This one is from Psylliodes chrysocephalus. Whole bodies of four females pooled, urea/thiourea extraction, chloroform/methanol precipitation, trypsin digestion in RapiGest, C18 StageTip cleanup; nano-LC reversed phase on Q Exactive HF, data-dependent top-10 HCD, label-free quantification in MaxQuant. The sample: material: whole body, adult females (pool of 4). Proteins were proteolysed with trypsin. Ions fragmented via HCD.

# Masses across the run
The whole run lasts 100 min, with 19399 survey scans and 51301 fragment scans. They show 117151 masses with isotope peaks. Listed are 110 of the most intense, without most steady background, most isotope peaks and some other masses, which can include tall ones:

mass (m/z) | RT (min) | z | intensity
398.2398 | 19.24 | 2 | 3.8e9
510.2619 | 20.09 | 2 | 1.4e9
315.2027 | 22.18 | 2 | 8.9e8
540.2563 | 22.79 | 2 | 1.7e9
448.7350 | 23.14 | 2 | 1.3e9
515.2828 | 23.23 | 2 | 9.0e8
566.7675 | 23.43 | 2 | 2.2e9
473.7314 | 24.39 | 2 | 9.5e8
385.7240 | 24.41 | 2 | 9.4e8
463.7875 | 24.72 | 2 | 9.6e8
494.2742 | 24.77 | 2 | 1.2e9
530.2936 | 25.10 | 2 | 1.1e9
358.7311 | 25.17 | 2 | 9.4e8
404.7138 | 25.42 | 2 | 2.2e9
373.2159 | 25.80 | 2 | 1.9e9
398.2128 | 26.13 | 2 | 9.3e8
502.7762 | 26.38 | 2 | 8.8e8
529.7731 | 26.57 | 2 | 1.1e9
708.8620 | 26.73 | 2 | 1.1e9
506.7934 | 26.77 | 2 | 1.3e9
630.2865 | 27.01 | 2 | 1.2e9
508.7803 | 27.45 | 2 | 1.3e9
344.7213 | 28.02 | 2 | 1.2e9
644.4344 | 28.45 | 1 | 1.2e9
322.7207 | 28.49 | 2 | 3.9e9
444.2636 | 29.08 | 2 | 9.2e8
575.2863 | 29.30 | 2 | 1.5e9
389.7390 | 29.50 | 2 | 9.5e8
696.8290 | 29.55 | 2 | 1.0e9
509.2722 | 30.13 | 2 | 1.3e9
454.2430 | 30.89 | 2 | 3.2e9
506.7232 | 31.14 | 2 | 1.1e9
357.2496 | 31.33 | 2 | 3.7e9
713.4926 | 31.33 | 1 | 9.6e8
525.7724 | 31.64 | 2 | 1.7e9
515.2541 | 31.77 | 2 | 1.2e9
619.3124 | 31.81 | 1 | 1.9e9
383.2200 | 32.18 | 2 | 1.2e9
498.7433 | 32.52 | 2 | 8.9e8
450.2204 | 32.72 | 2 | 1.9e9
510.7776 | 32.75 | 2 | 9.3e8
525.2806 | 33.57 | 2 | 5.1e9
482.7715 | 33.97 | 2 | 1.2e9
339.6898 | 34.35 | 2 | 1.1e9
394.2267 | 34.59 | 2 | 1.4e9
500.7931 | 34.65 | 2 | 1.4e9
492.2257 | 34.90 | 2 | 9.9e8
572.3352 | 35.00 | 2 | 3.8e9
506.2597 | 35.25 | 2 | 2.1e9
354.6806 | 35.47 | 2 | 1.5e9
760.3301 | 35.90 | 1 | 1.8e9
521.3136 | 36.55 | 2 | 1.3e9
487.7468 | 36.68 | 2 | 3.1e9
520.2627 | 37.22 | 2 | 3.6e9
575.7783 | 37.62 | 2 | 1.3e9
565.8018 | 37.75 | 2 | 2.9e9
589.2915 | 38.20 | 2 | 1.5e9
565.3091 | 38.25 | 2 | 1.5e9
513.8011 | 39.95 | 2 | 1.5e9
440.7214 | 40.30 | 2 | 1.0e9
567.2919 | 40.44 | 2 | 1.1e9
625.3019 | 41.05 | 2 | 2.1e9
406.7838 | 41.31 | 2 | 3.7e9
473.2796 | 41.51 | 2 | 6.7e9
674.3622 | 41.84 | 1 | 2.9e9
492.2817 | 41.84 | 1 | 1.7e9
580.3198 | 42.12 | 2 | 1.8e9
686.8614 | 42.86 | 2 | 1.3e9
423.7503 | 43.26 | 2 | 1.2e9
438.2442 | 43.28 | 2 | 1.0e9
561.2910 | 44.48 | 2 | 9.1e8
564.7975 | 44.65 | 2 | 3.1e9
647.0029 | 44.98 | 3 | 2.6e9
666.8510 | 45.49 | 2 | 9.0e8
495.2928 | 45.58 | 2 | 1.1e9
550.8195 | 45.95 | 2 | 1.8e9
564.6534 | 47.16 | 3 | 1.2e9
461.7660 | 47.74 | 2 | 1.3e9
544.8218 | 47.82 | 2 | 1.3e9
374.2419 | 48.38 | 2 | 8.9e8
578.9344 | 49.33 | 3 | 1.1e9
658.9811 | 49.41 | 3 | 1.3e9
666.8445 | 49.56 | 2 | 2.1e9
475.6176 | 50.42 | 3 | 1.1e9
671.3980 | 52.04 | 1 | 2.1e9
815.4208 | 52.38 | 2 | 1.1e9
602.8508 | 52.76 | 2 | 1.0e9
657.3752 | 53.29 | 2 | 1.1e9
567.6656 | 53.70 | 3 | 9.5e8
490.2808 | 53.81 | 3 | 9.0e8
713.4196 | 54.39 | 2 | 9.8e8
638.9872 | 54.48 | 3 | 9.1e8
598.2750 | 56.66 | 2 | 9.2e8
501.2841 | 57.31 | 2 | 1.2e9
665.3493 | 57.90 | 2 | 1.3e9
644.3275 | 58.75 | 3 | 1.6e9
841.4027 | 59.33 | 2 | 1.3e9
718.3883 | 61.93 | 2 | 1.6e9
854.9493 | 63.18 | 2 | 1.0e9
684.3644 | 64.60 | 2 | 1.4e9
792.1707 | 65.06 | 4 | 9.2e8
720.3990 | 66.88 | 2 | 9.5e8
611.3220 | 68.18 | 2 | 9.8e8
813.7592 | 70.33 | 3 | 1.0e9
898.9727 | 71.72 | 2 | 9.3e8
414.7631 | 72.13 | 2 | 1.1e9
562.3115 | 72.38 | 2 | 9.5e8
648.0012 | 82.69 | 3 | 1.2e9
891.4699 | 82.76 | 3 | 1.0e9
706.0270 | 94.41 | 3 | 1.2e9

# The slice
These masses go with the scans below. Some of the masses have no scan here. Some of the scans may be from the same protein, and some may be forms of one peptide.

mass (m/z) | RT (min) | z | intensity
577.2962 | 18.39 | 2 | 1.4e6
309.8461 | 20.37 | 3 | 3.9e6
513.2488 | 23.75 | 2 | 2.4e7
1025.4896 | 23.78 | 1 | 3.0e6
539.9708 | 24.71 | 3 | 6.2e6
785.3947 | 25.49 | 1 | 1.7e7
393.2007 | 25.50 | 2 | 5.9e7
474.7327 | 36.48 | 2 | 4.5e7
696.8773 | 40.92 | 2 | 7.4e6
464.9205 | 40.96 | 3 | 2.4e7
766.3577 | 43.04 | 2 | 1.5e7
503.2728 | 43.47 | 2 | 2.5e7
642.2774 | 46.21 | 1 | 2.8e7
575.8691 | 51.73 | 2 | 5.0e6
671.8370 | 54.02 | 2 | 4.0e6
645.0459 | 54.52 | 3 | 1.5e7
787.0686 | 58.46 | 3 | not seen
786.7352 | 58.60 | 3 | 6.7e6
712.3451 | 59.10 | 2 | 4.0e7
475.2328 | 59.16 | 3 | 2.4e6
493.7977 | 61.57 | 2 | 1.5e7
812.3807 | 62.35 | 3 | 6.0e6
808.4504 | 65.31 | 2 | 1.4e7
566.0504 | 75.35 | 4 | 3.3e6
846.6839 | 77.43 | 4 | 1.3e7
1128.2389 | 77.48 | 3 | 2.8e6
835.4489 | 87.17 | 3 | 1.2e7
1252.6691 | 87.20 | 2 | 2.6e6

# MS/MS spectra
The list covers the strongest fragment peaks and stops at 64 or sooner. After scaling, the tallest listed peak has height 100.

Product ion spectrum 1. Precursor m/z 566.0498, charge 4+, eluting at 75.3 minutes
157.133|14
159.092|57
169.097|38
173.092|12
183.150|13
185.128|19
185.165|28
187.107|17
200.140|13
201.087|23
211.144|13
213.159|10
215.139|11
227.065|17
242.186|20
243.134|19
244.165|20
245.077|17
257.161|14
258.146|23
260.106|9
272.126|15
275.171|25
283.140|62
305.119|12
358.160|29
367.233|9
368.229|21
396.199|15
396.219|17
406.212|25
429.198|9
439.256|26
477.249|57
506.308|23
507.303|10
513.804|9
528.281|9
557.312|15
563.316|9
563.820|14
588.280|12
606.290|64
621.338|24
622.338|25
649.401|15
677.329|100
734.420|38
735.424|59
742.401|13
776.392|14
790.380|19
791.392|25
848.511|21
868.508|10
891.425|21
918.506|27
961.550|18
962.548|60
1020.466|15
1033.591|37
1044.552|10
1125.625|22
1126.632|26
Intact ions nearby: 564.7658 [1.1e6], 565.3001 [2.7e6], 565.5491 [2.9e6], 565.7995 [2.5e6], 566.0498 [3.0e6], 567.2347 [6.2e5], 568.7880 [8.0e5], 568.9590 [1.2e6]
Peak identities:
275.171  y2
406.212  y3
477.249  y4
606.290  y5
677.329  y6
776.392  y7
891.425  y8
1020.466  y9
242.186  b2
868.508  b8
1125.625  b10
563.316  b10++
257.161  y2-H2O
258.146  y2-NH3
588.280  y5-H2O
272.126  AEA internal
358.160  LED internal
429.198  ALED internal
439.256  PLLD internal
159.092  W immonium
563.820  b10++ 13C
1126.632  b10 13C
Peptide: IKPLLDSTWALEDVAEAMQK isolated at M+3
Posterior probability: 0.99
From: Enoyl reductase (ER) domain-containing protein (PSYICH_LOCUS2328, A0A9P0CLS0)

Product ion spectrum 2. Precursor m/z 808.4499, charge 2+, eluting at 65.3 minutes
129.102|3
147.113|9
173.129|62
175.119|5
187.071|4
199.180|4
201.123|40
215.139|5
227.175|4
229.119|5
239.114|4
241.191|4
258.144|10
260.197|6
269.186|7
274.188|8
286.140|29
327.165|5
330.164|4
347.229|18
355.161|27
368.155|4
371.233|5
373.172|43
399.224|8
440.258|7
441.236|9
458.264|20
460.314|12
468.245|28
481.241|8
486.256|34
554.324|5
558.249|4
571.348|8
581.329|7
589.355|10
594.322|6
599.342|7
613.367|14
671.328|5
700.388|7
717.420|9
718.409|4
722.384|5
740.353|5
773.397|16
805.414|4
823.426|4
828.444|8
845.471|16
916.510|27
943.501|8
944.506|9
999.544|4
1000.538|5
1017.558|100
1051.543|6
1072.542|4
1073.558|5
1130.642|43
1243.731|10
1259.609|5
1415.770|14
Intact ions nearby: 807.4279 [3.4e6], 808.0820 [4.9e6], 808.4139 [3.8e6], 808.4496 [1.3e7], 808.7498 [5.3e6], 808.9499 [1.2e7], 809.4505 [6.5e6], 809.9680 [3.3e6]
Peak identities:
175.119  y1
1017.558  y8
1130.642  y9
1243.731  y10
258.144  b2
373.172  b3
486.256  b4
599.342  b5
999.544  y8-H2O
1000.538  y8-NH3
613.367  y10-H2O++
355.161  b3-H2O
468.245  b4-H2O
581.329  b5-H2O
458.264  a4
571.348  a5
199.180  LI-CO internal
201.123  DL-CO internal
227.175  LI internal
229.119  DL internal
Peptide: KEDLIEQILKAC[Carbamidomethyl]R
Posterior probability: 0.50
From: Fanconi-associated nuclease (PSYICH_LOCUS13592, A0A9P0D5Z3), if the peptide is right

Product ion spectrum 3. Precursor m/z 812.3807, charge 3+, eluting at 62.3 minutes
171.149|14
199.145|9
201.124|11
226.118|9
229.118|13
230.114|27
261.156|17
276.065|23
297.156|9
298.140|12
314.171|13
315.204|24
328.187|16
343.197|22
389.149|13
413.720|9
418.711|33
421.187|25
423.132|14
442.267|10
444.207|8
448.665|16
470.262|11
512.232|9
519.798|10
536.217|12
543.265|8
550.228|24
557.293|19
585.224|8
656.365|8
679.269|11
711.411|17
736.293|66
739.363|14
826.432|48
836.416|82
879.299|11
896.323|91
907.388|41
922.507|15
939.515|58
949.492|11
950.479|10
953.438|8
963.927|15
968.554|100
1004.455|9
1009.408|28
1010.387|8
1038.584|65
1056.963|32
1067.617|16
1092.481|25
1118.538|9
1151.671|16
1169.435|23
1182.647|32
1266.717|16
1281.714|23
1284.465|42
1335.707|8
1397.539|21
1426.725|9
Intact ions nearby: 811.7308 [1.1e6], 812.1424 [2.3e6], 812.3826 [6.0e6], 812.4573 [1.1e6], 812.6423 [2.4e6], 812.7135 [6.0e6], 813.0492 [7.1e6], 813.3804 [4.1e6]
Peak identities:
261.156  y2
421.187  y3
550.228  y4
679.269  y5
736.293  y6
896.323  y7
448.665  y7++
1009.408  y8
1169.435  y9
585.224  y9++
1284.465  y10
1397.539  y11
315.204  b3
711.411  b7
826.432  b8
413.720  b8++
939.515  b9
470.262  b9++
1038.584  b10
519.798  b10++
1151.671  b11
1426.725  b13
879.299  y7-NH3
201.124  ID-CO internal
229.118  ID internal
276.065  DC[Carbamidomethyl] internal
328.187  DIV internal
389.149  LDC[Carbamidomethyl] internal
512.232  PEGID internal
Peptide: KVSPEGIDIVLDC[Carbamidomethyl]LC[Carbamidomethyl]GEEC[Carbamidomethyl]NK
Posterior probability: 0.99
From: Enoyl reductase (ER) domain-containing protein (PSYICH_LOCUS2328, A0A9P0CLS0)
Likely interfering peptide: TGAIVDVPVGEQILGR, charge 2, m/z 812.46; its peaks: b3 230.114, b4 343.197, b5 442.267, b6 557.293, b7 656.365, y9 968.554, y10 1067.617, y11 1182.647, y12 1281.714

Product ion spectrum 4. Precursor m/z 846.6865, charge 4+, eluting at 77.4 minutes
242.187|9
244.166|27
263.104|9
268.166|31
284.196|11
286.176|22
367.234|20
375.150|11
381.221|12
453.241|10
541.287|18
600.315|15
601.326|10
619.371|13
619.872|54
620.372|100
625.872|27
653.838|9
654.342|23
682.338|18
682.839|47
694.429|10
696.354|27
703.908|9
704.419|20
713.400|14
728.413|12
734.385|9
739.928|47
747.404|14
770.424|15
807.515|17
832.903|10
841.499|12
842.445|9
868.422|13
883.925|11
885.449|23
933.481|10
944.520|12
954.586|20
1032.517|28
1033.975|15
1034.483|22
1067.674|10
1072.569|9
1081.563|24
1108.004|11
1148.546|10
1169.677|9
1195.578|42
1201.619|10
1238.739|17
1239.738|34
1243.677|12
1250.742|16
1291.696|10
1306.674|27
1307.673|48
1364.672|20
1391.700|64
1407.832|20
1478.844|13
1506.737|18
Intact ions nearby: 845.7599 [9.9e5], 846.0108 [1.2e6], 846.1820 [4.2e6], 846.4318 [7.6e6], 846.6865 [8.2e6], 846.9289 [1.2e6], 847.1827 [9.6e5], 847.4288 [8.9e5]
Peak identities:
244.166  y2
381.221  y3
770.424  y6
885.449  y7
1032.517  y8
1195.578  y9
1391.700  y11
696.354  y11++
1506.737  y12
832.903  y14++
1033.975  y18++
694.429  b7
807.515  b8
954.586  b9
1067.674  b10
1306.674  b24++
868.422  y7-NH3
375.150  TSAD internal
600.315  PGGQLF internal
1034.483  y18++ 13C
Peptide: LLKPGGQLFLTFGDETSADPVYFDFLEHPK isolated at M+2
Posterior probability: 0.90
From: Methyltransferase type 12 domain-containing protein (PSYICH_LOCUS7905, A0A9P0GBM7)

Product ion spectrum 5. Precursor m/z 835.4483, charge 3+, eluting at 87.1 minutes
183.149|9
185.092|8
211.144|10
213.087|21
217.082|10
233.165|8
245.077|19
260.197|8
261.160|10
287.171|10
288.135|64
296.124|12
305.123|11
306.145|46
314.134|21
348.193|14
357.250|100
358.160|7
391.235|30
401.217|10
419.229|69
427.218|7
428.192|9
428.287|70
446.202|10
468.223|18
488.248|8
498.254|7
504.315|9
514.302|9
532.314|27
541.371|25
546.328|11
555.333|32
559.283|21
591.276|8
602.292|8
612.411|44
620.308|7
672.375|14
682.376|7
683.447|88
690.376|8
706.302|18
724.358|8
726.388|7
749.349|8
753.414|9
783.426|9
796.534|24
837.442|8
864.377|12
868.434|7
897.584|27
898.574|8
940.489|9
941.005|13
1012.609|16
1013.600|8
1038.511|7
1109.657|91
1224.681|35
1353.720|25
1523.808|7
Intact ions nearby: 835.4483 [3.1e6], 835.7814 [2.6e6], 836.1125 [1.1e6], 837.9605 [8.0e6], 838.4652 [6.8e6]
Peak identities:
260.197  y2
357.250  y3
428.287  y4
541.371  y5
612.411  y6
683.447  y7
796.534  y8
897.584  y9
1012.609  y10
1109.657  y11
555.333  y11++
1224.681  y12
1353.720  y13
1523.808  y15
306.145  b3
419.229  b4
532.314  b5
690.376  b7
837.442  b8
1038.511  b11
546.328  y11-H2O++
753.414  y15-H2O++
288.135  b3-H2O
401.217  b4-H2O
514.302  b5-H2O
672.375  b7-H2O
391.235  a4
504.315  a5
183.149  PL-CO internal
185.092  DP-CO internal
211.144  PL internal
213.087  DP internal
217.082  DT internal
233.165  FL-CO internal
245.077  ED internal
261.160  FL internal
296.124  PDT-H2O internal
314.134  PDT internal
348.193  SFL internal
358.160  LED internal
427.218  PDTI internal
498.254  PDTIA internal
Peptide: ASFLISAFGSGLEDPDTIAALAPLK
Posterior probability: 0.99
From: Dihydropyrimidine dehydrogenase [NADP(+)] (PSYICH_LOCUS12909, A0A9P0D0K9)

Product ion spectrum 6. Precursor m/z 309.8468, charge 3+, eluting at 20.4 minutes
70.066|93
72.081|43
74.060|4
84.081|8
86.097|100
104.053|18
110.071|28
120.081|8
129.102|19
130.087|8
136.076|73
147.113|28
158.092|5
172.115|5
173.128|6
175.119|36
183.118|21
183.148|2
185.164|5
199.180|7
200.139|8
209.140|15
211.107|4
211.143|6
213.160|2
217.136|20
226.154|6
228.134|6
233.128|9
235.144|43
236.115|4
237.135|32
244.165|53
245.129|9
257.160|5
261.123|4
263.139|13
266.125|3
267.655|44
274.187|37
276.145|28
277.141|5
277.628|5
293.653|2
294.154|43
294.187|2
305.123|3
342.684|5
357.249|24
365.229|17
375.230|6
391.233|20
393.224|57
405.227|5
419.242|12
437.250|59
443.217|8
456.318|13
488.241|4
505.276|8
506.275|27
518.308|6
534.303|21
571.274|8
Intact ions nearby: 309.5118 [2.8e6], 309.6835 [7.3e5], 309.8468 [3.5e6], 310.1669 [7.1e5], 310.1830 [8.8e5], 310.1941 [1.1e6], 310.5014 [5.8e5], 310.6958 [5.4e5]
Peak identities:
175.119  y1
274.187  y2
437.250  y3
534.303  y4
267.655  y4++
237.135  b2
294.154  b3
393.224  b4
158.092  y1-NH3
257.160  y2-NH3
419.242  y3-H2O
276.145  b3-H2O
209.140  a2
365.229  a4
233.128  PY-CO internal
235.144  YV-CO internal
261.123  PY internal
263.139  YV internal
70.066  P immonium
72.081  V immonium
110.071  H immonium
136.076  Y immonium
Peptide: HVGVPYVR isolated at M+1
Posterior probability: 0.90
Other contenders: KAEQNIPK [0.05]
The evidence is split between these peptides.
From: NIF3-like protein 1 (PSYICH_LOCUS12375, A0A9P0GGH0)

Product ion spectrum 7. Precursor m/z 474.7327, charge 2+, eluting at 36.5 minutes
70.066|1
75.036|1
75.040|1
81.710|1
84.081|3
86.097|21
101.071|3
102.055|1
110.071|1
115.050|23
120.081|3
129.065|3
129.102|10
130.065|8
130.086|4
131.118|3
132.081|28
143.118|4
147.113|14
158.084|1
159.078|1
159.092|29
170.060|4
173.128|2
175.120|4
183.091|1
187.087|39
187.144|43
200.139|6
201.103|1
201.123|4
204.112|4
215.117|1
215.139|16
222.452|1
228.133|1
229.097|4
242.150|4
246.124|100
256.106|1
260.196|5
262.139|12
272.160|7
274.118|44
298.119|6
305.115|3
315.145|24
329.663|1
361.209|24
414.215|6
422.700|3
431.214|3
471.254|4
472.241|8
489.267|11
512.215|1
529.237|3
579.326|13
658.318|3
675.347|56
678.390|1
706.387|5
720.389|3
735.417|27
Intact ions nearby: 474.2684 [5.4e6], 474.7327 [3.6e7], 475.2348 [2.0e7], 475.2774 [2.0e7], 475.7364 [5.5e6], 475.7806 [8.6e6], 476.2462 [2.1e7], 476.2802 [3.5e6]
Peak identities:
147.113  y1
262.139  y2
361.209  y3
489.267  y4
675.347  y5
431.214  y6++
274.118  b2
129.102  y1-H2O
130.086  y1-NH3
471.254  y4-H2O
472.241  y4-NH3
658.318  y5-NH3
329.663  y5-NH3++
422.700  y6-NH3++
256.106  b2-H2O
246.124  a2
200.139  QV-CO internal
228.133  QV internal
315.145  WQ internal
414.215  WQV internal
84.081  K-NH3 immonium
101.071  Q immonium
159.092  W immonium
Peptide: SWWQVDK
Posterior probability: 0.99
From: Enoyl reductase (ER) domain-containing protein (PSYICH_LOCUS2328, A0A9P0CLS0)
Likely interfering peptide: TLGVGFVTR, charge 2, m/z 475.28; its peaks: y1 175.120, b2 215.139, b3 272.160, y5 579.326, y6 678.390, y7 735.417

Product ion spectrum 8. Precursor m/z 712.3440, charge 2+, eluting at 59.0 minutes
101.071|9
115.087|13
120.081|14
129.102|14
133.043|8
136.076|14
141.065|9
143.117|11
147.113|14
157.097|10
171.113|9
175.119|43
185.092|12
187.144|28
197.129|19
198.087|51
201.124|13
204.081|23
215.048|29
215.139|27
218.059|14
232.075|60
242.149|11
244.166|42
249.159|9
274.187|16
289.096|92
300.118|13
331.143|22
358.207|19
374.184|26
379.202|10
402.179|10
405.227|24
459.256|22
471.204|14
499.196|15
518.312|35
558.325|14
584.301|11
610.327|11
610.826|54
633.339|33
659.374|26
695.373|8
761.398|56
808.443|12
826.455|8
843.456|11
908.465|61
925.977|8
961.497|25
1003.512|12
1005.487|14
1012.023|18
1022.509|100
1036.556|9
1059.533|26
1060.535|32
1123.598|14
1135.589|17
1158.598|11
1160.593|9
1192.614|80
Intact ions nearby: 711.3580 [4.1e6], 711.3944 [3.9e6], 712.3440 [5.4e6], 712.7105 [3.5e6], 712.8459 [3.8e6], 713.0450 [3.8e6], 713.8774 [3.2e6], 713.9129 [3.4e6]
Peak identities:
175.119  y1
274.187  y2
405.227  y3
518.312  y4
633.339  y5
761.398  y6
908.465  y7
1022.509  y8
1135.589  y9
1192.614  y10
232.075  b2
289.096  b3
402.179  b4
1005.487  y8-NH3
499.196  b5-NH3
204.081  a2
374.184  a4
143.117  GL-CO internal
171.113  GL internal
218.059  C[Carbamidomethyl]G internal
331.143  C[Carbamidomethyl]GL internal
101.071  Q immonium
120.081  F immonium
133.043  C(cam) immonium
Peptide: AC[Carbamidomethyl]GLNFQDLMVR
Posterior probability: 0.99
From: Enoyl reductase (ER) domain-containing protein (PSYICH_LOCUS2328, A0A9P0CLS0)

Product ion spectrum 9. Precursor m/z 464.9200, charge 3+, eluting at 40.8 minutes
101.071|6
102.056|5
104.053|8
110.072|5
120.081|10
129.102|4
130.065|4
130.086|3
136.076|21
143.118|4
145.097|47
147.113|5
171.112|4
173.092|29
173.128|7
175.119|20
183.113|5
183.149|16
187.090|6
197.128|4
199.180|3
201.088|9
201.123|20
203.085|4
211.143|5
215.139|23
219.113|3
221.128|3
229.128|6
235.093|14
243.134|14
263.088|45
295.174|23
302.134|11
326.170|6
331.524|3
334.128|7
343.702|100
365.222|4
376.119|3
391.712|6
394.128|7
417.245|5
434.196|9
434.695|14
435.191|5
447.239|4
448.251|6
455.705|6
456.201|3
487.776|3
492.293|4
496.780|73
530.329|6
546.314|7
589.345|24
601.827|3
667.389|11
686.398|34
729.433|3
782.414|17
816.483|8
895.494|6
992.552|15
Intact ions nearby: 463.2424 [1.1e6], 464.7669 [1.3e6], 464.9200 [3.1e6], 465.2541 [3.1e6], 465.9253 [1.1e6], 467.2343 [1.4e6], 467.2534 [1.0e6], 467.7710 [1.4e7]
Peak identities:
175.119  y1
417.245  y3
530.329  y4
667.389  y5
782.414  y6
391.712  y6++
895.494  y7
448.251  y7++
992.552  y8
496.780  y8++
546.314  y9++
173.092  b2
302.134  b3
487.776  y8-H2O++
601.827  y10-H2O++
145.097  a2
326.170  EVP internal
102.056  E immonium
110.072  H immonium
Peptide: TAEVPIDHLLER
Posterior probability: 0.99
From: Enoyl reductase (ER) domain-containing protein (PSYICH_LOCUS2328, A0A9P0CLS0)

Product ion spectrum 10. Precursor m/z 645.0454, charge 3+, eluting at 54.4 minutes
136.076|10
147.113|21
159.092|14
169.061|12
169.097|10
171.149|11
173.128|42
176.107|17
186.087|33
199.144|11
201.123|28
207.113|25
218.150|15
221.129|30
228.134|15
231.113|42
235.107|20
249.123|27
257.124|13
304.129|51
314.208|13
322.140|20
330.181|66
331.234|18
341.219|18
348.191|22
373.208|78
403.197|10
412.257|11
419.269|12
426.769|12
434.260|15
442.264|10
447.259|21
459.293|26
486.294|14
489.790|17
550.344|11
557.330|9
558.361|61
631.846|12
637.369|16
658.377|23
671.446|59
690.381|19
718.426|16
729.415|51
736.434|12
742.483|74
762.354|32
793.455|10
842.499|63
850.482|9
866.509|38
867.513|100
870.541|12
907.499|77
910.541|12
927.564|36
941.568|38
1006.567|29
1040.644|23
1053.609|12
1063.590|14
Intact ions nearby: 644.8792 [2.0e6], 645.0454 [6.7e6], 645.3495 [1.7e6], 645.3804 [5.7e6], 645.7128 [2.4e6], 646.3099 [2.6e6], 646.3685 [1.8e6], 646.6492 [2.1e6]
Peak identities:
147.113  y1
218.150  y2
331.234  y3
459.293  y4
558.361  y5
671.446  y6
742.483  y7
870.541  y8
927.564  y9
201.123  b2
314.208  b3
637.369  b6
736.434  b7
793.455  b8
850.482  b9
907.499  b10
1006.567  b11
1063.590  b12
631.846  b14++
442.264  y4-NH3
910.541  y9-NH3
718.426  b7-H2O
729.415  b16-NH3++
173.128  a2
186.087  GQ internal
228.134  VQ internal
257.124  GQA internal
341.219  IVQ internal
412.257  QAIV internal
Peptide: SLLVHSVGGGVGQAIVQLAK
Posterior probability: 0.99
From: Enoyl reductase (ER) domain-containing protein (PSYICH_LOCUS2328, A0A9P0CLS0)
Likely interfering peptide: FTVVIATALPEK, charge 2, m/z 644.88; its peaks: b2 249.123, b3 348.191, y3 373.208, b4 447.259, y4 486.294, y5 557.330, y6 658.377, y8 842.499, y9 941.568

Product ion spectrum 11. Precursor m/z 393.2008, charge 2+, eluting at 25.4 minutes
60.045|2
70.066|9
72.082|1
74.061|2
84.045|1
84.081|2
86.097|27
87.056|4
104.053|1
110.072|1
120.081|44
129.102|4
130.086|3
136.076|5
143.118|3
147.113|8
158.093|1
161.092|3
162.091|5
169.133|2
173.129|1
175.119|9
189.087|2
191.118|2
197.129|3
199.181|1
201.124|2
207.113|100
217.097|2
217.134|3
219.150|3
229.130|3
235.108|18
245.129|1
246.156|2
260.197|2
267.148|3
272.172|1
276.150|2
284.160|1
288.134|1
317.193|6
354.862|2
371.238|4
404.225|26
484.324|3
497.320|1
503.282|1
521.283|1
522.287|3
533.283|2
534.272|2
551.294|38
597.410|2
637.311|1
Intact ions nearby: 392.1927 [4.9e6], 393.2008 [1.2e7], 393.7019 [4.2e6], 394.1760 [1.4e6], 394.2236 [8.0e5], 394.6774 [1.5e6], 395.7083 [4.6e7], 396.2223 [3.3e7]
Peak identities:
175.119  y1
246.156  y2
317.193  y3
404.225  y4
551.294  y5
276.150  y5++
235.108  b2
158.093  y1-NH3
229.130  y2-NH3
533.283  y5-H2O
534.272  y5-NH3
267.148  y5-H2O++
217.097  b2-H2O
60.045  a1
207.113  a2
120.081  F immonium
Peptide: SFFSAAR
Posterior probability: 0.99
From: Enoyl reductase (ER) domain-containing protein (PSYICH_LOCUS2328, A0A9P0CLS0)

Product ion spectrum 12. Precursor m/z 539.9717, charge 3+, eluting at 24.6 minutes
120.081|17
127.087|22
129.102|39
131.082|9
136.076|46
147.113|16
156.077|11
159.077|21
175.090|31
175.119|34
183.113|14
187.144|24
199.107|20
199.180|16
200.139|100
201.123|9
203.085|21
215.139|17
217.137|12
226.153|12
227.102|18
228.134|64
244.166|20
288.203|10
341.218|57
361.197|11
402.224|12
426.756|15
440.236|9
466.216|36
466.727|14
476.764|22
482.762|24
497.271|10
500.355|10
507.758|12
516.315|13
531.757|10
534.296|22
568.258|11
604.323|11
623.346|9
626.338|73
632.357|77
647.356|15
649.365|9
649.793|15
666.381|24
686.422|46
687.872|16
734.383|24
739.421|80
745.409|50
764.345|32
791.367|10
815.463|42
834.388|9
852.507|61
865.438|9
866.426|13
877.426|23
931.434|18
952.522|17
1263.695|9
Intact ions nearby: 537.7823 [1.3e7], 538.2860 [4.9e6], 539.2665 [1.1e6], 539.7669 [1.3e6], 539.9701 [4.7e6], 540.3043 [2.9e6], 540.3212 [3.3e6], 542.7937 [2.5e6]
Peak identities:
175.119  y1
288.203  y2
500.355  y4
686.422  y6
815.463  y7
952.522  y8
476.764  y8++
1263.695  y11
632.357  y11++
745.409  y13++
497.271  y13+++
226.153  b2
666.381  b6
402.224  b7++
623.346  y11-H2O++
687.872  y12-H2O++
534.296  parent-NH3+++
Peptide: KPEPTLHEGEVLIR
Posterior probability: 0.99
From: Enoyl reductase (ER) domain-containing protein (PSYICH_LOCUS2328, A0A9P0CLS0)

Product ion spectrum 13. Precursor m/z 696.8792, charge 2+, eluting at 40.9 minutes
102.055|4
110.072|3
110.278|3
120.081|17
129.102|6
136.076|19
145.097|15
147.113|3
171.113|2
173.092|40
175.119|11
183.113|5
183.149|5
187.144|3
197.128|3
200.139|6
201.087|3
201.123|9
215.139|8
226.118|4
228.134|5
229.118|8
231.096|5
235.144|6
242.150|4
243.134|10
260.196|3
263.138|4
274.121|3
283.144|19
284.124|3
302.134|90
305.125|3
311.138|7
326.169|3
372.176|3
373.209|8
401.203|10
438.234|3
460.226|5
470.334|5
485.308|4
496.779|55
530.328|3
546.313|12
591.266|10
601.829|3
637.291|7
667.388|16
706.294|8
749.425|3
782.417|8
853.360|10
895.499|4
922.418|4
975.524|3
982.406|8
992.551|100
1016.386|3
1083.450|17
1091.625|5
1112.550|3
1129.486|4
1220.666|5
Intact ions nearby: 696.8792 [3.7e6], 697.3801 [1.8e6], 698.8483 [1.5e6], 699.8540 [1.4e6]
The same neutral mass as scan 9, in a different charge state and at about the same time. Recurring here: that scan's y1, y4, y5, y6, y7, y8, y8++ and y9++.
Peak identities:
175.119  y1
530.328  y4
667.388  y5
782.417  y6
895.499  y7
992.551  y8
496.779  y8++
1091.625  y9
546.313  y9++
1220.666  y10
173.092  b2
302.134  b3
401.203  b4
975.524  y8-NH3
601.829  y10-H2O++
284.124  b3-H2O
145.097  a2
373.209  a4
197.128  VP internal
201.087  AE internal
201.123  EV-CO internal
215.139  LE-CO internal
229.118  EV internal
243.134  LE internal
326.169  EVP internal
102.055  E immonium
110.072  H immonium
Peptide: TAEVPIDHLLER
Posterior probability: 0.99
From: Enoyl reductase (ER) domain-containing protein (PSYICH_LOCUS2328, A0A9P0CLS0)

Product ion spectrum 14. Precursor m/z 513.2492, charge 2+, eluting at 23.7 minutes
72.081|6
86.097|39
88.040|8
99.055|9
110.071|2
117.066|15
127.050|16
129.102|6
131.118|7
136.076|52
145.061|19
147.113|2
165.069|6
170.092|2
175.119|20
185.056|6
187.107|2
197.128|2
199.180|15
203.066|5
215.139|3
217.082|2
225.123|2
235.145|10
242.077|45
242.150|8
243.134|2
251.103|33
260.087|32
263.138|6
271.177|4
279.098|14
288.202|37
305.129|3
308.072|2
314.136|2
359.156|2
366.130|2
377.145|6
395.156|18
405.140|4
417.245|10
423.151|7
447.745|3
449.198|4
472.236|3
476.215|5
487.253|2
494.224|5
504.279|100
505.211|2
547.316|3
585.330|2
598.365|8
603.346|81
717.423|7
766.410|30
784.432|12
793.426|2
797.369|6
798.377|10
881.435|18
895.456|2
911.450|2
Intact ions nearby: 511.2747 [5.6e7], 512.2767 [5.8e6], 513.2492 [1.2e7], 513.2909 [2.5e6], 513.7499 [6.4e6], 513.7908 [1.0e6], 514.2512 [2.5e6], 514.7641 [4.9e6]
Peak identities:
175.119  y1
288.202  y2
417.245  y3
504.279  y4
603.346  y5
766.410  y6
881.435  y7
145.061  b2
260.087  b3
423.151  b4
271.177  y2-NH3
487.253  y4-NH3
585.330  y5-H2O
127.050  b2-H2O
242.077  b3-H2O
405.140  b4-H2O
117.066  a2
395.156  a4
185.056  SD-H2O internal
187.107  VS internal
203.066  SD internal
215.139  EI-CO internal
217.082  SE internal
225.123  EI-H2O internal
235.145  YV-CO internal
243.134  EI internal
251.103  DY-CO internal
263.138  YV internal
279.098  DY internal
366.130  SDY internal
72.081  V immonium
86.097  L/I immonium
88.040  D immonium
136.076  Y immonium
Peptide: GSDYVSEIR
Posterior probability: 0.99
From: Enoyl reductase (ER) domain-containing protein (PSYICH_LOCUS2328, A0A9P0CLS0)

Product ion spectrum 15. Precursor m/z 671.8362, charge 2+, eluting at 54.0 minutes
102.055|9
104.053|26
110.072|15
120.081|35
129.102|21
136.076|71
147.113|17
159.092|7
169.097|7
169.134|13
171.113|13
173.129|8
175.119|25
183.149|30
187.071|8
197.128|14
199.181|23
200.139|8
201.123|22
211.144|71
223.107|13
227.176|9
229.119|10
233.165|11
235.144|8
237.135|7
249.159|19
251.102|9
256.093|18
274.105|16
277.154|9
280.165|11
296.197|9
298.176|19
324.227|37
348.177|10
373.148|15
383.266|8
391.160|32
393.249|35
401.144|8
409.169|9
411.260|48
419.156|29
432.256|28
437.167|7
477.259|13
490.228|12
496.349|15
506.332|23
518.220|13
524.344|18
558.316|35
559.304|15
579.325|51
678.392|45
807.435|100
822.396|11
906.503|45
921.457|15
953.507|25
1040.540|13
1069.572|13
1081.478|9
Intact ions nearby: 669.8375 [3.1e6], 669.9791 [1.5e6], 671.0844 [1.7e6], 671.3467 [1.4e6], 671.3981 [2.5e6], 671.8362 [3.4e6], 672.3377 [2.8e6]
Peak identities:
175.119  y1
432.256  y4
579.325  y5
678.392  y6
807.435  y7
906.503  y8
1069.572  y9
187.071  b2
274.105  b3
437.167  b4
256.093  b3-H2O
419.156  b4-H2O
518.220  b5-H2O
102.055  a1
409.169  a4
120.081  F immonium
136.076  Y immonium
Peptide: EGSYVEVFGSLR
Posterior probability: 0.99
From: Replication protein A 32 kDa subunit (PSYICH_LOCUS9408, A0A9P0CVR8)

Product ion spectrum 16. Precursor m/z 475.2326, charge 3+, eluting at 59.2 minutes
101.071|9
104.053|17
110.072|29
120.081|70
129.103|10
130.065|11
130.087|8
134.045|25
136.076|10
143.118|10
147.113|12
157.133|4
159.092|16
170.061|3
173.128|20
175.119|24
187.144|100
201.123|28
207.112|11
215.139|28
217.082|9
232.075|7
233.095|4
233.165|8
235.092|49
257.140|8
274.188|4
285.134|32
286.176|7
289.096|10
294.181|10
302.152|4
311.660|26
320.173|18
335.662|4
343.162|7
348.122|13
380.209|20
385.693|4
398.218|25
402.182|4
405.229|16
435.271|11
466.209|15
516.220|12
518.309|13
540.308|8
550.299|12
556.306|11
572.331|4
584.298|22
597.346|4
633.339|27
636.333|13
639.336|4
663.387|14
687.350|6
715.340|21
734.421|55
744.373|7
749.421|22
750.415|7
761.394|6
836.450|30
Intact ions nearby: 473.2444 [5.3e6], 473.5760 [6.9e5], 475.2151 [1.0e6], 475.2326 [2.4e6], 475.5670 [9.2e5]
Same neutral mass as scan 8, at another charge and at about the same time. Shared peaks include that scan's b3, b4, y1, y2, y3, y4, y5 and y6.
Peak identities:
175.119  y1
274.188  y2
405.229  y3
518.309  y4
633.339  y5
761.394  y6
232.075  b2
289.096  b3
402.182  b4
516.220  b5
744.373  y6-NH3
101.071  Q immonium
104.053  M immonium
120.081  F immonium
Peptide: AC[Carbamidomethyl]GLNFQDLMVR
Posterior probability: 0.99
From: Enoyl reductase (ER) domain-containing protein (PSYICH_LOCUS2328, A0A9P0CLS0)

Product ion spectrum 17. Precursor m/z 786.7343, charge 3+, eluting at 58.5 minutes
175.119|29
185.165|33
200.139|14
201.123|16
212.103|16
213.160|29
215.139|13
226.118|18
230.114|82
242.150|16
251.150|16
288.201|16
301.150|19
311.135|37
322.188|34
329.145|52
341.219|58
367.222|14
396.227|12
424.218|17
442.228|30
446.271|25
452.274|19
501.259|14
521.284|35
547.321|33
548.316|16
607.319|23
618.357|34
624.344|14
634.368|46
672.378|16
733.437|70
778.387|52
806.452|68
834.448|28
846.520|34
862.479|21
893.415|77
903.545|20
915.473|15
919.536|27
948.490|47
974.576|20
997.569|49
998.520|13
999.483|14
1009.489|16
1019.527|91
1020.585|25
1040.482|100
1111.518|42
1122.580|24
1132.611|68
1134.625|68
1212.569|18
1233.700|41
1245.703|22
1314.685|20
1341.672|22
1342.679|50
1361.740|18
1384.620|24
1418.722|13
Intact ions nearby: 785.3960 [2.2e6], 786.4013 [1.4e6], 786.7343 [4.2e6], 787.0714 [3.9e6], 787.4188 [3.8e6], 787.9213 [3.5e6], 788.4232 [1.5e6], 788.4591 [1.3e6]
Peak identities:
175.119  y1
288.201  y2
446.271  y4
547.321  y5
618.357  y6
778.387  y7
893.415  y8
1040.482  y9
1111.518  y10
1212.569  y11
1384.620  y13
251.150  b2
521.284  b5
634.368  b6
733.437  b7
367.222  b7++
846.520  b8
903.545  b9
452.274  b9++
974.576  b10
624.344  b13++
242.150  LGA internal
341.219  VLGA internal
Peptide: LHGNVIVLGAGDTAFDC[Carbamidomethyl]ATSALR
Posterior probability: 0.99
From: Dihydropyrimidine dehydrogenase [NADP(+)] (PSYICH_LOCUS12909, A0A9P0D0K9)
Likely interfering peptide: EAQILANGAVGIDFR, charge 2, m/z 787.42; its peaks: y2 322.188, b3 329.145, b4 442.228, y5 607.319, y8 834.448, y9 948.490, y10 1019.527, y11 1132.611, y12 1245.703

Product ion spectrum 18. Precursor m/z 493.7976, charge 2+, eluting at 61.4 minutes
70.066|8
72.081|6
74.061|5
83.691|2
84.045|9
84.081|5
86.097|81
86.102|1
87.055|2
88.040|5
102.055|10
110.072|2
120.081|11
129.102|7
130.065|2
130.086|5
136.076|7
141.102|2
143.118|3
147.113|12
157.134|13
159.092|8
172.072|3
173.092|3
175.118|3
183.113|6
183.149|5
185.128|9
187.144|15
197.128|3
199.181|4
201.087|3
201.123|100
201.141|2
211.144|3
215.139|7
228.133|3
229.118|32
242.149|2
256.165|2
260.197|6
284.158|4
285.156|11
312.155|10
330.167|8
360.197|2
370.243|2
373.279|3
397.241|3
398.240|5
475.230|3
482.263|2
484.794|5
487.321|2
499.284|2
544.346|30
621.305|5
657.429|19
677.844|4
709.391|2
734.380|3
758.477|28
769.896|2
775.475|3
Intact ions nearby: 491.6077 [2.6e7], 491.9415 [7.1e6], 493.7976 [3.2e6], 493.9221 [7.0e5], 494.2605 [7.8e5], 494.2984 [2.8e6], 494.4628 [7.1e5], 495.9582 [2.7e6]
Peak identities:
147.113  y1
260.197  y2
373.279  y3
487.321  y4
544.346  y5
657.429  y6
758.477  y7
229.118  b2
330.167  b3
129.102  y1-H2O
130.086  y1-NH3
312.155  b3-H2O
482.263  b5-H2O
709.391  b7-H2O
88.040  a1
201.123  a2
484.794  parent-H2O++
172.072  GN internal
187.144  LT-CO internal
197.128  LT-H2O internal
215.139  LT internal
228.133  NL internal
285.156  IGN internal
398.240  IGNL internal
74.061  T immonium
84.081  K-NH3 immonium
86.097  L/I immonium
87.055  N immonium
Peptide: DLTIGNLLK
Posterior probability: 0.99
From: Dihydropyrimidine dehydrogenase [NADP(+)] (PSYICH_LOCUS12909, A0A9P0D0K9)

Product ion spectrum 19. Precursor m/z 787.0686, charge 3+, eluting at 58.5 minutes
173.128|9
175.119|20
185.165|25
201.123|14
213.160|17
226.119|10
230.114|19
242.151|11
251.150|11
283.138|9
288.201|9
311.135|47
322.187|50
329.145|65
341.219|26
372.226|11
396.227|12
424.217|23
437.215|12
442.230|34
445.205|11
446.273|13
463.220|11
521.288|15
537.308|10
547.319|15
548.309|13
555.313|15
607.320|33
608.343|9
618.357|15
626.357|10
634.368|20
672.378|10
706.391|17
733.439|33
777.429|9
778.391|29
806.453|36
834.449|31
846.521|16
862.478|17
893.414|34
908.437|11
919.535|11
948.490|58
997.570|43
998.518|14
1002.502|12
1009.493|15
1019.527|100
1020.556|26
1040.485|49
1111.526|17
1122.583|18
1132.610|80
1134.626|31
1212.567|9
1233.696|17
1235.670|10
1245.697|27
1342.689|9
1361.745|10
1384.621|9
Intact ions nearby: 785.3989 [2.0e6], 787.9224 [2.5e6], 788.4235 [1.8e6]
Peak identities:
175.119  y1
288.201  y2
446.273  y4
547.319  y5
618.357  y6
778.391  y7
893.414  y8
1040.485  y9
1111.526  y10
1212.567  y11
1384.621  y13
251.150  b2
521.288  b5
634.368  b6
733.439  b7
846.521  b8
242.151  LGA internal
341.219  VLGA internal
Peptide: LHGNVIVLGAGDTAFDC[Carbamidomethyl]ATSALR isolated at M+1
Posterior probability: 0.99
From: Dihydropyrimidine dehydrogenase [NADP(+)] (PSYICH_LOCUS12909, A0A9P0D0K9)

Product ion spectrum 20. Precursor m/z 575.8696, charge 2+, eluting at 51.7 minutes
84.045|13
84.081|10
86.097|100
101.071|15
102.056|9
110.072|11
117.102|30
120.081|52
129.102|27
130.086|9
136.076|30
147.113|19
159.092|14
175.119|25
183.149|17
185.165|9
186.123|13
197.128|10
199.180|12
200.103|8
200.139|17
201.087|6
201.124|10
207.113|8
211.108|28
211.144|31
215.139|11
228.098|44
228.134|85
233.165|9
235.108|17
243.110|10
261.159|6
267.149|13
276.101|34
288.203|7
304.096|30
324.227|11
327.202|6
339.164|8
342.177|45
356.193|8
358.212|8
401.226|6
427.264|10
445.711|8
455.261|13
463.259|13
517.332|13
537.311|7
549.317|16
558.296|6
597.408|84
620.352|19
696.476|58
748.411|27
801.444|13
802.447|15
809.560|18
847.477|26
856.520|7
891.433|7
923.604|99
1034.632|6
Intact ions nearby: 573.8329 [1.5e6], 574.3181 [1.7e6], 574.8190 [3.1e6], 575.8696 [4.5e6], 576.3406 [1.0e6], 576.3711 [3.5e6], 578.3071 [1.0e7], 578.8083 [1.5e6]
Peak identities:
175.119  y1
288.203  y2
597.408  y5
696.476  y6
809.560  y7
923.604  y8
228.134  b2
342.177  b3
455.261  b4
1034.632  y9-NH3
211.108  b2-NH3
200.139  a2
427.264  a4
183.149  PL-CO internal
197.128  VP internal
211.144  PL internal
243.110  QN internal
327.202  NIV internal
356.193  QNI internal
84.045  Q-NH3 immonium
86.097  L/I immonium
101.071  Q immonium
Peptide: VQNIVPLVIR
Posterior probability: 0.95
From: Replication protein A 32 kDa subunit (PSYICH_LOCUS9408, A0A9P0CVR8)

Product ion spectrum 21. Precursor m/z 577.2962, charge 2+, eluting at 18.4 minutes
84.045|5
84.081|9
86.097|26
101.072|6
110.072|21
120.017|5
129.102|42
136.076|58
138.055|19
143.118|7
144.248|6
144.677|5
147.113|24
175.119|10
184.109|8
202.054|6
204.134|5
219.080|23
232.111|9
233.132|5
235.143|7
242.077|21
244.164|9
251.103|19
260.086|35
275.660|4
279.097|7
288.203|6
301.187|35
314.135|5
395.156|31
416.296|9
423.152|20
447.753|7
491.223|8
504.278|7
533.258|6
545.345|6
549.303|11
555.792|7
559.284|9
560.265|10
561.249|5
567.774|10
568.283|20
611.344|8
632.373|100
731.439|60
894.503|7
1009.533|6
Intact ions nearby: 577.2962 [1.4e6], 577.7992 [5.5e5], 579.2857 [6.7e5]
Relative to scan 14, the neutral mass is about 128.09 Da heavier. Recurring here: scan 14's b3 and b4. Moved by the same mass: scan 14's y2 to 416.296 (y3 here), y3 to 545.345 (y4 here), y4 to 632.373 (y5 here), y5 to 731.439 (y6 here), y6 to 894.503 (y7 here).
Peak identities:
147.113  y1
416.296  y3
545.345  y4
632.373  y5
731.439  y6
894.503  y7
447.753  y7++
1009.533  y8
260.086  b3
423.152  b4
129.102  y1-H2O
242.077  b3-H2O
395.156  a4
568.283  parent-H2O++
251.103  DY-CO internal
279.097  DY internal
84.045  E-H2O immonium
84.081  K-NH3 immonium
86.097  L/I immonium
136.076  Y immonium
Peptide: GSDYVSEIRK
Posterior probability: 0.99
From: Enoyl reductase (ER) domain-containing protein (PSYICH_LOCUS2328, A0A9P0CLS0)

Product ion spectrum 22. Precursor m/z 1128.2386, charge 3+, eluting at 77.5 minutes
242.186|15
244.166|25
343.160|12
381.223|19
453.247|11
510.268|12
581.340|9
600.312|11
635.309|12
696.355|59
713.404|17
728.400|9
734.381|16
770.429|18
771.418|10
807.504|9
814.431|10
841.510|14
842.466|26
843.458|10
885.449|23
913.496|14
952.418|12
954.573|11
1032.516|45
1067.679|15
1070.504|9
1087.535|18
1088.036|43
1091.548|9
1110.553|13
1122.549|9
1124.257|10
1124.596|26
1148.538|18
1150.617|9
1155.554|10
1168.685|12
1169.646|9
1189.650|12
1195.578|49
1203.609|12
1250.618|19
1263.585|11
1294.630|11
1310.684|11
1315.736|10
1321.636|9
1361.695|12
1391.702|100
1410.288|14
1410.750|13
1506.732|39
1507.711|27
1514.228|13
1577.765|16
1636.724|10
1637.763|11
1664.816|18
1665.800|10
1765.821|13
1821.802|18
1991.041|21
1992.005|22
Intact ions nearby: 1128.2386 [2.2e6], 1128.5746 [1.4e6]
Peak identities:
244.166  y2
381.223  y3
510.268  y4
770.429  y6
885.449  y7
1032.516  y8
1195.578  y9
1294.630  y10
1391.702  y11
696.355  y11++
1506.732  y12
1577.765  y13
1664.816  y14
1765.821  y15
1514.228  y27++
807.504  b8
954.573  b9
1067.679  b10
1991.041  b19
242.186  LK internal
453.247  PGGQL internal
600.312  PGGQLF internal
Peptide: LLKPGGQLFLTFGDETSADPVYFDFLEHPK isolated at M+1
Posterior probability: 0.99
From: Methyltransferase type 12 domain-containing protein (PSYICH_LOCUS7905, A0A9P0GBM7)

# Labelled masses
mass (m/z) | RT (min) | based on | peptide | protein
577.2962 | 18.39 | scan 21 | GSDYVSEIRK | Enoyl reductase (ER) domain-containing protein (A0A9P0CLS0)
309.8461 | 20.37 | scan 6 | HVGVPYVR isolated at M+1 | NIF3-like protein 1 (A0A9P0GGH0)
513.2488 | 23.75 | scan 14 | GSDYVSEIR | Enoyl reductase (ER) domain-containing protein (A0A9P0CLS0)
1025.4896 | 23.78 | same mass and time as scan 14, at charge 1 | GSDYVSEIR | Enoyl reductase (ER) domain-containing protein (A0A9P0CLS0)
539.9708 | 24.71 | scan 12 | KPEPTLHEGEVLIR | Enoyl reductase (ER) domain-containing protein (A0A9P0CLS0)
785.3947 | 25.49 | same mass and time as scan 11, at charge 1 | SFFSAAR | Enoyl reductase (ER) domain-containing protein (A0A9P0CLS0)
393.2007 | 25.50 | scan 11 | SFFSAAR | Enoyl reductase (ER) domain-containing protein (A0A9P0CLS0)
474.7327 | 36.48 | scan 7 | SWWQVDK | Enoyl reductase (ER) domain-containing protein (A0A9P0CLS0)
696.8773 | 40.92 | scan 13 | TAEVPIDHLLER | Enoyl reductase (ER) domain-containing protein (A0A9P0CLS0)
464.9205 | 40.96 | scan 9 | TAEVPIDHLLER | Enoyl reductase (ER) domain-containing protein (A0A9P0CLS0)
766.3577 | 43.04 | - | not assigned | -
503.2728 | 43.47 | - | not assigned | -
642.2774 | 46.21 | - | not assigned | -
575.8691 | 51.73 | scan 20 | VQNIVPLVIR | Replication protein A 32 kDa subunit (A0A9P0CVR8)
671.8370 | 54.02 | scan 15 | EGSYVEVFGSLR | Replication protein A 32 kDa subunit (A0A9P0CVR8)
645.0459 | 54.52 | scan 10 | SLLVHSVGGGVGQAIVQLAK | Enoyl reductase (ER) domain-containing protein (A0A9P0CLS0)
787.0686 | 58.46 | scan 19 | LHGNVIVLGAGDTAFDC[Carbamidomethyl]ATSALR isolated at M+1 | Dihydropyrimidine dehydrogenase [NADP(+)] (A0A9P0D0K9)
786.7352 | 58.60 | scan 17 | LHGNVIVLGAGDTAFDC[Carbamidomethyl]ATSALR | Dihydropyrimidine dehydrogenase [NADP(+)] (A0A9P0D0K9)
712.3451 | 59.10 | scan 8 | AC[Carbamidomethyl]GLNFQDLMVR | Enoyl reductase (ER) domain-containing protein (A0A9P0CLS0)
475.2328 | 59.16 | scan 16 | AC[Carbamidomethyl]GLNFQDLMVR | Enoyl reductase (ER) domain-containing protein (A0A9P0CLS0)
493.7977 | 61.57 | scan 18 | DLTIGNLLK | Dihydropyrimidine dehydrogenase [NADP(+)] (A0A9P0D0K9)
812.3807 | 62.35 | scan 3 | KVSPEGIDIVLDC[Carbamidomethyl]LC[Carbamidomethyl]GEEC[Carbamidomethyl]NK | Enoyl reductase (ER) domain-containing protein (A0A9P0CLS0)
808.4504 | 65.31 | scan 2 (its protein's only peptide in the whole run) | KEDLIEQILKAC[Carbamidomethyl]R (only a guess) | Fanconi-associated nuclease (A0A9P0D5Z3), if the peptide is right (rests on one peptide)
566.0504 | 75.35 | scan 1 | IKPLLDSTWALEDVAEAMQK isolated at M+3 | Enoyl reductase (ER) domain-containing protein (A0A9P0CLS0)
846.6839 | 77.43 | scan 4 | LLKPGGQLFLTFGDETSADPVYFDFLEHPK isolated at M+2 | Methyltransferase type 12 domain-containing protein (A0A9P0GBM7)
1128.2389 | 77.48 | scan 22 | LLKPGGQLFLTFGDETSADPVYFDFLEHPK isolated at M+1 | Methyltransferase type 12 domain-containing protein (A0A9P0GBM7)
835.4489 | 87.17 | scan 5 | ASFLISAFGSGLEDPDTIAALAPLK | Dihydropyrimidine dehydrogenase [NADP(+)] (A0A9P0D0K9)
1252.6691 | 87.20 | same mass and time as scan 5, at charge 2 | ASFLISAFGSGLEDPDTIAALAPLK | Dihydropyrimidine dehydrogenase [NADP(+)] (A0A9P0D0K9)

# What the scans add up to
- Scans 1, 3, 7, 8, 9, 10, 11, 12, 13, 14, 16 and 21: 10 peptides of Enoyl reductase (ER) domain-containing protein (PSYICH_LOCUS2328, A0A9P0CLS0). These scans cover residues 69-82, 85-96, 191-210, 231-272, 298-311 and 358-377 of its 460 residues.
- Scans 5, 17, 18 and 19: 3 peptides of Dihydropyrimidine dehydrogenase [NADP(+)] (PSYICH_LOCUS12909, A0A9P0D0K9). These scans cover residues 260-268, 331-353 and 431-455 of its 1041 residues.
- Scans 15 and 20: 2 peptides of Replication protein A 32 kDa subunit (PSYICH_LOCUS9408, A0A9P0CVR8). These scans cover residues 36-45 and 113-124 of its 266 residues.